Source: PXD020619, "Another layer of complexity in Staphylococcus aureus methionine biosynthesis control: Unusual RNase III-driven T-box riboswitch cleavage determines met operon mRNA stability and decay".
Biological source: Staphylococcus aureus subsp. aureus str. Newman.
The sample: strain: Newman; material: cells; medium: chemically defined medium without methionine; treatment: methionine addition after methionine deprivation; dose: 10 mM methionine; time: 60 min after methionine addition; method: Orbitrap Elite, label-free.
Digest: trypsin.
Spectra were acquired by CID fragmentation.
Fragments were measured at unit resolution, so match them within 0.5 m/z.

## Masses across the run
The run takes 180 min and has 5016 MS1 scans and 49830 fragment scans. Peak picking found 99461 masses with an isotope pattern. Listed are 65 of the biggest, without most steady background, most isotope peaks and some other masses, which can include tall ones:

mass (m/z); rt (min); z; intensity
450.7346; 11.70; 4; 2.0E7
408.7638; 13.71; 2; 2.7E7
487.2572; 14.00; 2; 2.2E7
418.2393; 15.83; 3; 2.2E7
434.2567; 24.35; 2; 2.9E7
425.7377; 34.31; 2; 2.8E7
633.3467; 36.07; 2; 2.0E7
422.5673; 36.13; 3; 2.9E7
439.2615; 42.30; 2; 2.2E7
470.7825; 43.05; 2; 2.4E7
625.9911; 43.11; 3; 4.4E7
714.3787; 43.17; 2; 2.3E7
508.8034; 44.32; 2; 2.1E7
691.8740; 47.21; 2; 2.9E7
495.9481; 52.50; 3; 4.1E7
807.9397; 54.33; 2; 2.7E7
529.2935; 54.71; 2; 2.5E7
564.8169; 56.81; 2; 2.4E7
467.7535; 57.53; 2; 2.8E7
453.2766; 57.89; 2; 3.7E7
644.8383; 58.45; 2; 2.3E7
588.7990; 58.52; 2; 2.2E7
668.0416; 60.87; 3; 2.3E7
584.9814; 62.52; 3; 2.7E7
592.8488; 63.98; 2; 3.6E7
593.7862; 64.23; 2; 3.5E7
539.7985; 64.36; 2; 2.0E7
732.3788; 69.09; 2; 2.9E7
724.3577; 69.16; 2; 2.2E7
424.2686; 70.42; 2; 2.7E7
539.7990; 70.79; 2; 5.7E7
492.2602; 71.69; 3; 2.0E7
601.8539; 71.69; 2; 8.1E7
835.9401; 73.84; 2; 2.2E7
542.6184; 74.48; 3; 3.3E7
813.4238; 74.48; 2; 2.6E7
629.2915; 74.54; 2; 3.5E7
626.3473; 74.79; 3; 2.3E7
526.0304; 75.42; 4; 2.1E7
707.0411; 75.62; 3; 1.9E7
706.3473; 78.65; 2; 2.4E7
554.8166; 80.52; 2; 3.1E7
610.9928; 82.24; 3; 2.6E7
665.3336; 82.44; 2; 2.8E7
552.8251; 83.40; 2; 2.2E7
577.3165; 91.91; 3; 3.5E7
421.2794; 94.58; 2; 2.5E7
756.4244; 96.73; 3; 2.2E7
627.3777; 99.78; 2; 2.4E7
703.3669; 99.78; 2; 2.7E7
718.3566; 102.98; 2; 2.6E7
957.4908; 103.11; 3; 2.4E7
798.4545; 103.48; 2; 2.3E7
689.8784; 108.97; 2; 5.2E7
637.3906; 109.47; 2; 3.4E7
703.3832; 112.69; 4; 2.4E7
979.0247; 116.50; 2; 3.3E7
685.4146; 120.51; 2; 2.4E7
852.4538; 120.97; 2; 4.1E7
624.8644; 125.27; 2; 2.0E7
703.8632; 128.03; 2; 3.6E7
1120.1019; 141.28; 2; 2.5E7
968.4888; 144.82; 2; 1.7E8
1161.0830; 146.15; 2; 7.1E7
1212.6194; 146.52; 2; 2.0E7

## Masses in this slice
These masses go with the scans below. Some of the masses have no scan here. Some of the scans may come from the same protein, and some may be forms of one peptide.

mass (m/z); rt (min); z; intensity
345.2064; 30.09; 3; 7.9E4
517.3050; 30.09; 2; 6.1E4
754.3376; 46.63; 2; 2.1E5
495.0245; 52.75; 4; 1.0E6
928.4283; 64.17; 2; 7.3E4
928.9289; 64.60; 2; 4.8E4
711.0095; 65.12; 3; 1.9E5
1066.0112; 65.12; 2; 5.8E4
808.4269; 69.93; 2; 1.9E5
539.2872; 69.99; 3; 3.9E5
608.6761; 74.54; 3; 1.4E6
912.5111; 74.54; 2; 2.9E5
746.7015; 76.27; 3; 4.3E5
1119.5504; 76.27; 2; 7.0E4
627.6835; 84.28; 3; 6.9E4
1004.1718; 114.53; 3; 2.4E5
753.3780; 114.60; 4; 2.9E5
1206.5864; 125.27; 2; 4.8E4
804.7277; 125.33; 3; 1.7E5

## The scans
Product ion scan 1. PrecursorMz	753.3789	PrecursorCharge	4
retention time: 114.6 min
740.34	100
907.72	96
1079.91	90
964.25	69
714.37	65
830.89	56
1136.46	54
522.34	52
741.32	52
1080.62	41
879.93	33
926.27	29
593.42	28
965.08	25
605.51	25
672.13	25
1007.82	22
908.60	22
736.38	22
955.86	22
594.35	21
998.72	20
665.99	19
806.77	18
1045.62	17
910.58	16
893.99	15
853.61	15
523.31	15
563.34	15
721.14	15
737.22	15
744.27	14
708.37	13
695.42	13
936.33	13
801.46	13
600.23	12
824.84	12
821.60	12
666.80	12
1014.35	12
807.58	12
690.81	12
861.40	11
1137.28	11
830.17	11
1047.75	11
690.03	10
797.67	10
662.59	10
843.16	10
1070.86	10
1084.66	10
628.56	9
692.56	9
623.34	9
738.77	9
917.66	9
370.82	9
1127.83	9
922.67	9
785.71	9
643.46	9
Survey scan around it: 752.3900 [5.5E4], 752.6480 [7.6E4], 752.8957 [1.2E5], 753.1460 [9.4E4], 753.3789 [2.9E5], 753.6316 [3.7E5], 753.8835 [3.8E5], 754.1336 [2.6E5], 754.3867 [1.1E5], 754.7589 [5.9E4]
Annotation: 522.34 [y4+]; 593.42 [y5+ +A]; 740.34 [y6+ +F]; 370.82 [y6++]; 853.61 [y7+ +I]; 910.58 [y8+ +G]; 1084.66 [y10+ +SS]; 721.14 [y13++ +NEI]; 714.37 [b6+]; 843.16 [b15++]; 907.72 [b16++ +E]; 964.25 [b17++ +I]; 1007.82 [b18++ +S]; 1079.91 [b20++ +SG]; 1136.46 [b21++ +I]; 830.89 [b23+++ +FA]; 672.13 [b12++ or b18+++]; 523.31 [y4+ isotope]; 741.32 [y6+ isotope]
Putative peptide: IVEEKDATQAEKDINEISSGIFAFNNK
Certainty: secure
Other candidates: none

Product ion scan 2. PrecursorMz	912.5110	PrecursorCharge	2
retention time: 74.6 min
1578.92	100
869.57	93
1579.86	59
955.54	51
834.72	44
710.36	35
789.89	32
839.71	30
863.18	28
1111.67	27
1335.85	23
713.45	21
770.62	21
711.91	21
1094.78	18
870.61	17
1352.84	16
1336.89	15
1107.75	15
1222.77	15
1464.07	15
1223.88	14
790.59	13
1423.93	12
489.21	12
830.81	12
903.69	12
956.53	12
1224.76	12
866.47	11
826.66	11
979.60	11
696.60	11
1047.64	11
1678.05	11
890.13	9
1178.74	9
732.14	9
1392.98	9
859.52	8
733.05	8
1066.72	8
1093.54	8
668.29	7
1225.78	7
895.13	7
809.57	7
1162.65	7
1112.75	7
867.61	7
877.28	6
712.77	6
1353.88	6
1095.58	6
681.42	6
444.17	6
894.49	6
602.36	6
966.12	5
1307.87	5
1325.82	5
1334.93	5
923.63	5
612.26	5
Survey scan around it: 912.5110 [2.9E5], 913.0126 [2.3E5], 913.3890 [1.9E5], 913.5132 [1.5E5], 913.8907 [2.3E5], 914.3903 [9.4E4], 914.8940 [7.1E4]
Annotation: 489.21 [y5+]; 602.36 [y6+ +L]; 955.54 [y10+]; 1111.67 [y11+ +R]; 1224.76 [y12+ +L]; 1352.84 [y13+ +Q]; 1423.93 [y14+ +A]; 834.72 [y16++ +PF]; 863.18 [y17++ +G]; 713.45 [b7+]; 869.57 [b8+ +R]; 1094.78 [b11+ +PGA]; 1222.77 [b12+ +Q]; 1335.85 [b13+ +L]; 1392.98 [b14+ +G]; 1578.92 [b16+ +AD]; 789.89 [b16++]; 1678.05 [b17+ +V]; 839.71 [b17++]; 1093.54 [y11-H2O+]; 1334.93 [y13-H2O+]; 1066.72 [a11+]; 1307.87 [a13+]; 903.69 [parent-H2O++]; 870.61 [b8+ isotope]; 956.53 [y10+ isotope]; 1095.58 [b11+ isotope]; 1112.75 [y11+ isotope]; 1223.88 [b12+ isotope]; 1225.78 [y12+ isotope]; 1336.89 [b13+ isotope]; 1353.88 [y13+ isotope]; 1579.86 [b16+ isotope]
Putative peptide: VGPFAQLRPGAQLGADVK
Certainty: secure
Other candidates: none

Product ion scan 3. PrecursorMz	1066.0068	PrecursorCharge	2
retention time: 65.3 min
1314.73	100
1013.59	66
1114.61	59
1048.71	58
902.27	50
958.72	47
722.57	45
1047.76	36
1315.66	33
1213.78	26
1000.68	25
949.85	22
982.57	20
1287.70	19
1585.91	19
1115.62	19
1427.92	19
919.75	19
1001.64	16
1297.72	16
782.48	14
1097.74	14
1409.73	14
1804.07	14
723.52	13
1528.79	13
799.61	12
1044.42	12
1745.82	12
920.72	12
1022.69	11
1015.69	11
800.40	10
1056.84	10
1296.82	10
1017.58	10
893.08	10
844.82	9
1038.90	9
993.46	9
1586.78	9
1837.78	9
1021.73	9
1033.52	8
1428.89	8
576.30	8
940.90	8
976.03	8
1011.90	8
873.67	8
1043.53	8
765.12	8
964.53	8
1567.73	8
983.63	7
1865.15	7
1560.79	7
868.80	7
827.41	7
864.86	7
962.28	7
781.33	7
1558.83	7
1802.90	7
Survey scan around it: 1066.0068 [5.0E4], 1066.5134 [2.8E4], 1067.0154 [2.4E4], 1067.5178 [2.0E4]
Annotation: 722.57 [y6+]; 1000.68 [y8+ +YD]; 1114.61 [y9+ +N]; 1213.78 [y10+ +V]; 1314.73 [y11+ +T]; 1427.92 [y12+ +I]; 1528.79 [y13+ +T]; 765.12 [y13++]; 1585.91 [y14+ +G]; 1745.82 [y15+ +C[Carbamidomethyl]]; 873.67 [y15++]; 1802.90 [y16+ +G]; 902.27 [y16++]; 958.72 [y17++ +I]; 1015.69 [y18++ +N]; 1017.58 [b10+]; 1409.73 [b13+ +NYD]; 919.75 [b17++]; 982.57 [y8-H2O+]; 1296.82 [y11-H2O+]; 1297.72 [y11-NH3+]; 893.08 [y16-H2O++]; 799.61 [b8-H2O+]; 723.52 [y6+ isotope]; 1001.64 [y8+ isotope]; 1115.62 [y9+ isotope]; 1315.66 [y11+ isotope]; 1428.89 [y12+ isotope]; 1586.78 [y14+ isotope]
Putative peptide: TNIGC[Carbamidomethyl]GTITVNYDGENKFK
Certainty: secure
Other candidates: none

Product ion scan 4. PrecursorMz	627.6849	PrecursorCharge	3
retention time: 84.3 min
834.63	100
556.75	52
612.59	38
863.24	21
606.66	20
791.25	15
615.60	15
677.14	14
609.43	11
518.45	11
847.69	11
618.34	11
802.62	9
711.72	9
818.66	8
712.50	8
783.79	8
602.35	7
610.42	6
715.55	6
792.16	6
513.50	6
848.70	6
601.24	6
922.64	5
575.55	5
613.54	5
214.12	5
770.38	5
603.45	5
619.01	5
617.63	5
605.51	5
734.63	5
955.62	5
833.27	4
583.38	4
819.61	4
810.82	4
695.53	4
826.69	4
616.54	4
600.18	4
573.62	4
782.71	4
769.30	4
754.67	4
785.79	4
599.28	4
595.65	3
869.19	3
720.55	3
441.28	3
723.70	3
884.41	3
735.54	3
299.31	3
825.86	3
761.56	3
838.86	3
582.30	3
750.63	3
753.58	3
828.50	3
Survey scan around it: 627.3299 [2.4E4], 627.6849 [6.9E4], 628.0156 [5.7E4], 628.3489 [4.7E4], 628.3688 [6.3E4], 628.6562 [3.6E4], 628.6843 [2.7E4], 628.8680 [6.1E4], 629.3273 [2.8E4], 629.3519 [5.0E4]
Relative to scan 2, this peptide measures about 57.03 Da heavier. Recurring here: that scan's y6+, y10+, y16++ and y17++. Shifted by that mass, divided by the ion's charge: scan 2's b7+ to 770.38, b16++ to 818.66.
Annotation: 602.35 [y6+]; 955.62 [y10+]; 612.59 [y12++ +LR]; 677.14 [y13++ +Q]; 834.63 [y16++ +PFA]; 863.24 [y17++ +G]; 214.12 [b2+ +[Carbamidomethyl]-VG]; 770.38 [b7+]; 818.66 [b16++]; 518.45 [y15-H2O+++]; 556.75 [y11++ or y16+++]
Putative peptide: [Carbamidomethyl]-VGPFAQLRPGAQLGADVK
Certainty: probable
Other candidates: none

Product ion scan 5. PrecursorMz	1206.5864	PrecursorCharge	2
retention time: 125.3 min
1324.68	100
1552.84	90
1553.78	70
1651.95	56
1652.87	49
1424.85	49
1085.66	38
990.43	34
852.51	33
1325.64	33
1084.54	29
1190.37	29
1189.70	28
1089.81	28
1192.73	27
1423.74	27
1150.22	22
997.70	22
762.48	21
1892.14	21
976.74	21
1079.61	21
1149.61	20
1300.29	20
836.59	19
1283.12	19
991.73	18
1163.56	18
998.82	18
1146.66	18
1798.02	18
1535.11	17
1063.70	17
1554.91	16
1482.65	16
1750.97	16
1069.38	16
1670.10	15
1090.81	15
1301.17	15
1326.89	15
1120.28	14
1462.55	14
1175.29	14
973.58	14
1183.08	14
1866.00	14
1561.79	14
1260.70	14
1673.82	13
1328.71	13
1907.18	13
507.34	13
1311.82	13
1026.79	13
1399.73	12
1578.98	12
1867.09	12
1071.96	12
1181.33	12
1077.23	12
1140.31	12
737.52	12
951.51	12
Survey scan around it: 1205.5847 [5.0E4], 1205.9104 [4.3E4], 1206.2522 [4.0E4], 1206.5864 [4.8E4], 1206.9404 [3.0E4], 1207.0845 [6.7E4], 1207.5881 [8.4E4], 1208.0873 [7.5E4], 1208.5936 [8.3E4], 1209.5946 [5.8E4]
Annotation: 997.70 [y9+]; 1084.54 [y10+ +S]; 1326.89 [y12+ +EI]; 1553.78 [y14+ +IN]; 1328.71 [b12+]; 1423.74 [y13-NH3+]; 1069.38 [b10-NH3+]; 1554.91 [y14+ isotope]
Putative peptide: DATQAEKDINEISSGIFAFNNK
Certainty: probable
Other candidates: none

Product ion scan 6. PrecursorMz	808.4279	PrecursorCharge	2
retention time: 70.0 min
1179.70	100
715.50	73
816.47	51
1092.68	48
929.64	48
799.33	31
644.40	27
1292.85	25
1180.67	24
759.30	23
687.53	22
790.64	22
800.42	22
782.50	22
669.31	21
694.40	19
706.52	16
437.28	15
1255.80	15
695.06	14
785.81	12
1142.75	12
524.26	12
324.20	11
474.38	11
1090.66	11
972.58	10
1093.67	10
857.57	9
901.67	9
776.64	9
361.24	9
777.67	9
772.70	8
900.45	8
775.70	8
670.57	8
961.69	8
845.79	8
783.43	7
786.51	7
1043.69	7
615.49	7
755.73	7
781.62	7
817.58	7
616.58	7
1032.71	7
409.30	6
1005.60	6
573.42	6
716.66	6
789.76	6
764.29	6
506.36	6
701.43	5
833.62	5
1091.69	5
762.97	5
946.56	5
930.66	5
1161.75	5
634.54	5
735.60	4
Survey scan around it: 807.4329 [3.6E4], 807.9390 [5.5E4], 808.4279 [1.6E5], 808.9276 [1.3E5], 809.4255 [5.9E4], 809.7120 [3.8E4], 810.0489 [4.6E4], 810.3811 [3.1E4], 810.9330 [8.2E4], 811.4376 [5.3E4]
Annotation: 361.24 [y3+ +GER]; 474.38 [y4+ +I]; 573.42 [y5+ +V]; 644.40 [y6+ +A]; 816.47 [y8+ +GD]; 929.64 [y9+ +I]; 1092.68 [y10+ +Y]; 1179.70 [y11+ +S]; 1292.85 [y12+ +L]; 715.50 [y13++ +H]; 324.20 [b3+ +VSH]; 437.28 [b4+ +L]; 524.26 [b5+ +S]; 687.53 [b6+ +Y]; 857.57 [b8+ +IG]; 972.58 [b9+ +D]; 1043.69 [b10+ +A]; 1142.75 [b11+ +V]; 1255.80 [b12+ +I]; 1161.75 [y11-H2O+]; 506.36 [b5-H2O+]; 669.31 [b6-H2O+]; 782.50 [b7-H2O+]; 409.30 [a4+]; 759.30 [y7+ or y14++]; 799.33 [parent-H2O++]; 783.43 [b7-H2O+ isotope]; 817.58 [y8+ isotope]; 930.66 [y9+ isotope]; 1093.67 [y10+ isotope]; 1180.67 [y11+ isotope]
Putative peptide: VSHLSYIGDAVIGER
Certainty: secure
Other candidates: none

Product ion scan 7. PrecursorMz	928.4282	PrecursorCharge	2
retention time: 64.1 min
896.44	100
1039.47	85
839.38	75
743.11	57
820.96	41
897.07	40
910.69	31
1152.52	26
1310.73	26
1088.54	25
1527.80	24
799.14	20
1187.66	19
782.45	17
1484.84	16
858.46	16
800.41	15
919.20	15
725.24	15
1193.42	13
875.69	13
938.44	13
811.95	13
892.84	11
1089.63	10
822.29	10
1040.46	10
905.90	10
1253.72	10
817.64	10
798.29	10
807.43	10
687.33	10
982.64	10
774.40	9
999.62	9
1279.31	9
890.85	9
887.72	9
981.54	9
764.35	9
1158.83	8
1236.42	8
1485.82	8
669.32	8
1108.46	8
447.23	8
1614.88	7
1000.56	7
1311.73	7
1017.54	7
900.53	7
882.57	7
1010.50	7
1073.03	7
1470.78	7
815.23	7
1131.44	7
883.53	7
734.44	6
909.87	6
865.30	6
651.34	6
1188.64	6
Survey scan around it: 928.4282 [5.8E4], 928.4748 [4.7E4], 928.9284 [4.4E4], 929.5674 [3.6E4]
Against scan 3, the neutral mass is about 275.16 Da lighter. Shared peaks include that scan's b10+. Shifted by that mass: scan 3's y6+ to 447.23 (y4+ here), y8+ to 725.24 (y6+ here), y9+ to 839.38 (y7+ here), y10+ to 938.44 (y8+ here), y11+ to 1039.47 (y9+ here).
Annotation: 447.23 [y4+]; 725.24 [y6+ +YD]; 839.38 [y7+ +N]; 938.44 [y8+ +V]; 1039.47 [y9+ +T]; 1152.52 [y10+ +I]; 1253.72 [y11+ +T]; 1310.73 [y12+ +G]; 1470.78 [y13+ +C[Carbamidomethyl]]; 1527.80 [y14+ +G]; 764.35 [y14++]; 820.96 [y15++ +I]; 1017.54 [b10+]; 1131.44 [b11+ +N]; 822.29 [y7-NH3+]; 811.95 [y15-H2O++]; 687.33 [b7-NH3+]; 800.41 [b8-NH3+]; 900.53 [b9-H2O+]; 1040.46 [y9+ isotope]; 1311.73 [y12+ isotope]
Putative peptide: TNIGC[Carbamidomethyl]GTITVNYDGENK
Certainty: secure
Other candidates: none

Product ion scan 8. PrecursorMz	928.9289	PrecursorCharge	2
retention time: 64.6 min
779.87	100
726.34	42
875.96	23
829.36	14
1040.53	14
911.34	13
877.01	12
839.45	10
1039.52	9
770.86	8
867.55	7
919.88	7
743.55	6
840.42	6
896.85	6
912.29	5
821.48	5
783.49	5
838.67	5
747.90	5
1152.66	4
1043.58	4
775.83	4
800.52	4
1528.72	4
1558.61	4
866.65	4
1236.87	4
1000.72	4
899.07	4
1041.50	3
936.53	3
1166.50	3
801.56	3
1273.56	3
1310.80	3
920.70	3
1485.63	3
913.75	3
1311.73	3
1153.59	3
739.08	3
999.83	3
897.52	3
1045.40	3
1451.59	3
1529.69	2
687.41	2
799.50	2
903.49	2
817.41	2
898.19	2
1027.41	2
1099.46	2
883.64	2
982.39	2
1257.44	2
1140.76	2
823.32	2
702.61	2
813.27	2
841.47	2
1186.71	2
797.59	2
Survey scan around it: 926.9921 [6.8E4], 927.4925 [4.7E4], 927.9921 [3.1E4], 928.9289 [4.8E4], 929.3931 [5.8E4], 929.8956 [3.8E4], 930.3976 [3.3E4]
Annotation: 726.34 [y6+]; 1040.53 [y9+ +TVN]; 1528.72 [y14+]; 817.41 [b8+]; 823.32 [y7-NH3+]; 687.41 [b7-NH3+]; 799.50 [b8-H2O+]; 800.52 [b8-NH3+]; 1041.50 [y9+ isotope]; 1529.69 [y14+ isotope]
Putative peptide: TNIGC[Carbamidomethyl]GTITVNYDGEN[Deamidated]K
Certainty: outside chance
Other candidates: TNIGC[Carbamidomethyl]GTITVNYDGENK isolated at M+1 - outside chance; TNIGC[Carbamidomethyl]GTITVN[Deamidated]YDGENK - outside chance
A deamidated peptide is hard to tell from a heavier isotope of the unmodified one.

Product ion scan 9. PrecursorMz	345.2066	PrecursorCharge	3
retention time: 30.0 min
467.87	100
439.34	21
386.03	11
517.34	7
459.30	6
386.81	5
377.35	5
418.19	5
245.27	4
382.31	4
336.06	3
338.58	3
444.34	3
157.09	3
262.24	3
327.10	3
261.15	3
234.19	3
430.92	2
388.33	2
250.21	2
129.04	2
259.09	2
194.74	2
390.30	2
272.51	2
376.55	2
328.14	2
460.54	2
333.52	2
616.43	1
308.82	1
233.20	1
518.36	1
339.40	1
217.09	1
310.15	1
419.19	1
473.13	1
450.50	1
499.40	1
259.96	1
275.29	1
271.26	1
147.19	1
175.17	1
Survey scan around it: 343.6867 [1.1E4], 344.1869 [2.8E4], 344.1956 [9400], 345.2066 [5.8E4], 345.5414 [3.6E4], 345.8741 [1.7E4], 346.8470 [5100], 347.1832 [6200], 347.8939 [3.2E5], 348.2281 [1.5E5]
Annotation: 382.31 [y6++]; 439.34 [y7++ +N]; 467.87 [y8++ +G]; 157.09 [b2+ +VG]; 418.19 [b4+ +NF]; 444.34 [b8++]; 419.19 [b4+ isotope]
Putative peptide: VGNFVEIKK
Certainty: secure
Other candidates: none

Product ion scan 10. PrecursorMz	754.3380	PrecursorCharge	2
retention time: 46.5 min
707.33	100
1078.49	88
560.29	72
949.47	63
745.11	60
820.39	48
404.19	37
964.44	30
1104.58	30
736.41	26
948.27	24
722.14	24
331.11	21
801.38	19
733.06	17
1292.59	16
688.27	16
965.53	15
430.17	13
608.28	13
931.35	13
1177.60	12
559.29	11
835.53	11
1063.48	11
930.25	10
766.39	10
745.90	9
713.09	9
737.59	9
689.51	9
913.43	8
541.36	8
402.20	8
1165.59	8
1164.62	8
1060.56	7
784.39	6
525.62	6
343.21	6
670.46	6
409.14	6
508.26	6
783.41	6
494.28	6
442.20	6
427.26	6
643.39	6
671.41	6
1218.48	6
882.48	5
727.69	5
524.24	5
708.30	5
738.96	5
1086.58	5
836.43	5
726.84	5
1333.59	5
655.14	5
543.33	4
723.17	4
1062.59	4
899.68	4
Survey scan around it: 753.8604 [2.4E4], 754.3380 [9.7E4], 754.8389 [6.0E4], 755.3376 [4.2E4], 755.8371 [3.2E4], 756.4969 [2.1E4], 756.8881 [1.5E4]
Annotation: 404.19 [y3+ +NDR]; 560.29 [y5+ +GV]; 707.33 [y6+ +M[Oxidation]]; 820.39 [y7+ +I]; 949.47 [y8+ +E]; 1078.49 [y9+ +E]; 1177.60 [y10+ +V]; 1292.59 [y11+ +D]; 331.11 [b3+ +TND]; 430.17 [b4+ +V]; 559.29 [b5+ +E]; 688.27 [b6+ +E]; 801.38 [b7+ +I]; 948.27 [b8+ +M[Oxidation]]; 1104.58 [b10+ +GV]; 1218.48 [b11+ +N]; 1333.59 [b12+ +D]; 543.33 [y5-NH3+]; 1060.56 [y9-H2O+]; 541.36 [b5-H2O+]; 783.41 [b7-H2O+]; 784.39 [b7-NH3+]; 931.35 [b8-NH3+]; 1086.58 [b10-H2O+]; 402.20 [a4+]; 745.11 [parent-H2O++]; 708.30 [y6+ isotope]
Putative peptide: TNDVEEIM[Oxidation]GVNDR
Certainty: secure
Other candidates: none

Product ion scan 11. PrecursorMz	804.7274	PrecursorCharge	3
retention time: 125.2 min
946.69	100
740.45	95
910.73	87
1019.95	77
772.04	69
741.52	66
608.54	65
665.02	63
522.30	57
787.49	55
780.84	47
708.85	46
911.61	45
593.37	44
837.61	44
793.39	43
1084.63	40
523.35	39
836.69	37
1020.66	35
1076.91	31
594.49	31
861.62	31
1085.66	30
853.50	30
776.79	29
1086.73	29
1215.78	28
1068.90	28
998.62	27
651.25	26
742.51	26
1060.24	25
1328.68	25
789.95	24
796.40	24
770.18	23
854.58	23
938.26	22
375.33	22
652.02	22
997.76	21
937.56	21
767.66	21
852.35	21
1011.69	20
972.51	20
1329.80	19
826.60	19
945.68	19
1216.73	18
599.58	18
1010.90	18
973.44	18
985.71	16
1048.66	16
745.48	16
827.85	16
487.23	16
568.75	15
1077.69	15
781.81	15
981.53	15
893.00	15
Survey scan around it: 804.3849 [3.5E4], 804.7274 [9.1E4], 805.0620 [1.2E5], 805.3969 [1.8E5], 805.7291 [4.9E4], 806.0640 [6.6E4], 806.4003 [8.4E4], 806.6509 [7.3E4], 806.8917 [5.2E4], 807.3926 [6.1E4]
Against scan 1, this peptide measures about 598.33 Da lighter. The peaks in common include that scan's y4+, y5+, y6+, y7+ and y10+. Moved by the same mass, divided by the ion's charge: scan 1's b16++ to 608.54 (b11++ here), b17++ to 665.02 (b12++ here), b20++ to 780.84 (b15++ here).
Annotation: 375.33 [y3+ +NNK]; 522.30 [y4+ +F]; 593.37 [y5+ +A]; 740.45 [y6+ +F]; 853.50 [y7+ +I]; 1084.63 [y10+ +SSG]; 487.23 [b5+]; 972.51 [b9+]; 608.54 [b11++ +NE]; 1328.68 [b12+ +I]; 665.02 [b12++]; 780.84 [b15++ +SSG]; 910.73 [b17++ +IF]; 1019.95 [b19++ +AF]; 1076.91 [b20++ +N]; 599.58 [y11++ or b11-H2O++]; 1085.66 [y10+ isotope]; 1329.80 [b12+ isotope]
Putative peptide: DATQAEKDINEISSGIFAFNNK
Certainty: secure
Other candidates: none

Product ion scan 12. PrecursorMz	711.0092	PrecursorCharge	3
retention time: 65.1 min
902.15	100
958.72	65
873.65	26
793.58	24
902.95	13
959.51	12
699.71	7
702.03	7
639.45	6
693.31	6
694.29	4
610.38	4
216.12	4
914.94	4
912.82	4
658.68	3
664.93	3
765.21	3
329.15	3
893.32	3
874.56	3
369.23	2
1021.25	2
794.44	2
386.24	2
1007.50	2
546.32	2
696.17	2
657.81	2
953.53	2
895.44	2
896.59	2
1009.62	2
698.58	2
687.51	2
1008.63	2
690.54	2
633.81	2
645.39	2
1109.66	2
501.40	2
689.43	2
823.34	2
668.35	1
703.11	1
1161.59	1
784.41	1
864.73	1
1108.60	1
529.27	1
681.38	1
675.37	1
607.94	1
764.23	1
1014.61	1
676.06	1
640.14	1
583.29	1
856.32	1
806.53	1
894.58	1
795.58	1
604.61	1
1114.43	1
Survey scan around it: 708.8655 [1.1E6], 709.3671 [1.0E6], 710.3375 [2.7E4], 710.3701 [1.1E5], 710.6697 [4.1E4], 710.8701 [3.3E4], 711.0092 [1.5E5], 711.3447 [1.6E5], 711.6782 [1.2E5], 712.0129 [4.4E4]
The same neutral mass as scan 3, at another charge and at about the same time. Shared peaks include that scan's y13++, y15++, y16++ and y17++.
Annotation: 657.81 [y11++]; 765.21 [y13++ +TI]; 793.58 [y14++ +G]; 873.65 [y15++ +C[Carbamidomethyl]]; 902.15 [y16++ +G]; 958.72 [y17++ +I]; 216.12 [b2+ +TN]; 329.15 [b3+ +I]; 386.24 [b4+ +G]; 546.32 [b5+ +C[Carbamidomethyl]]; 369.23 [b4-NH3+]
Putative peptide: TNIGC[Carbamidomethyl]GTITVNYDGENKFK
Certainty: probable
Other candidates: none

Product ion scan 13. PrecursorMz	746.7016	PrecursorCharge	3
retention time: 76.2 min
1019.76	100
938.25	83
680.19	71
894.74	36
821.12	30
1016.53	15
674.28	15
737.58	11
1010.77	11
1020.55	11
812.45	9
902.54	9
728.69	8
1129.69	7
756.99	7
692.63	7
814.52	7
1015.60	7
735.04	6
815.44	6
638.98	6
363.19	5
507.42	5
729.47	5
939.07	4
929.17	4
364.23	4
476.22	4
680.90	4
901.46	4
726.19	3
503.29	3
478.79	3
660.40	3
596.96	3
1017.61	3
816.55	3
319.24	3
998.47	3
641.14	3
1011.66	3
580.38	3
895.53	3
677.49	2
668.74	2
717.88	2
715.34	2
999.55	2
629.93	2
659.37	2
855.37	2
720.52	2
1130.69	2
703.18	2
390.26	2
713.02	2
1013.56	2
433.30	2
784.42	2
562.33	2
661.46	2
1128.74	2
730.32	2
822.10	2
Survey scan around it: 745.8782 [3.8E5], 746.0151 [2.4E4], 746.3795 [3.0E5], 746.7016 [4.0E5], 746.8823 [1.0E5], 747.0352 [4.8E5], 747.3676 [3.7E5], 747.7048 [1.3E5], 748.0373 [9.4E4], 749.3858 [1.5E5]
Annotation: 1013.56 [y10+]; 507.42 [y10++]; 756.99 [y14++]; 821.12 [y15++ +Q]; 894.74 [y16++ +F]; 938.25 [y17++ +S]; 1019.76 [y18++ +Y]; 680.19 [y18+++]; 1010.77 [y18-H2O++ or b18++]
Putative peptide: SLYSFQEEQLGTAHAVQMAK
Certainty: secure
Other candidates: none

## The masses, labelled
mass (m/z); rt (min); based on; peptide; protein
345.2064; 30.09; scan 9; VGNFVEIKK; glmU
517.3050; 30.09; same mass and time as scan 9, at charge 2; VGNFVEIKK; glmU
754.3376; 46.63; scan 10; TNDVEEIM[Oxidation]GVNDR; glmU
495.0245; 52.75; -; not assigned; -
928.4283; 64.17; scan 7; TNIGC[Carbamidomethyl]GTITVNYDGENK; glmU
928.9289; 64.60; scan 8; TNIGC[Carbamidomethyl]GTITVNYDGEN[Deamidated]K (only a guess); glmU, if the peptide is right
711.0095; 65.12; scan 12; TNIGC[Carbamidomethyl]GTITVNYDGENKFK; glmU
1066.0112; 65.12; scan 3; TNIGC[Carbamidomethyl]GTITVNYDGENKFK; glmU
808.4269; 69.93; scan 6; VSHLSYIGDAVIGER; glmU
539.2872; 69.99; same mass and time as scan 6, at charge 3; VSHLSYIGDAVIGER; glmU
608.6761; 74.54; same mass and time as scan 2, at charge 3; VGPFAQLRPGAQLGADVK; glmU
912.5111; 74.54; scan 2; VGPFAQLRPGAQLGADVK; glmU
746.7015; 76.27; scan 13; SLYSFQEEQLGTAHAVQMAK; a variant or close relative of glmU
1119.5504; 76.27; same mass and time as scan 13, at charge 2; SLYSFQEEQLGTAHAVQMAK; a variant or close relative of glmU
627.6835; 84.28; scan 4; [Carbamidomethyl]-VGPFAQLRPGAQLGADVK; glmU
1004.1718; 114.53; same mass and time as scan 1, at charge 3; IVEEKDATQAEKDINEISSGIFAFNNK; glmU
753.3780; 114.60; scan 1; IVEEKDATQAEKDINEISSGIFAFNNK; glmU
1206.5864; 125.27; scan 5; DATQAEKDINEISSGIFAFNNK; glmU
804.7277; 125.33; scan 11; DATQAEKDINEISSGIFAFNNK; glmU

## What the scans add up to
- Scans 1, 2, 3, 4, 5, 6, 7, 9, 10, 11, 12 and 13: 9 peptides of Bifunctional protein GlmU (glmU, Q99WA4) or of its close relatives. Scan 8 may belong here too.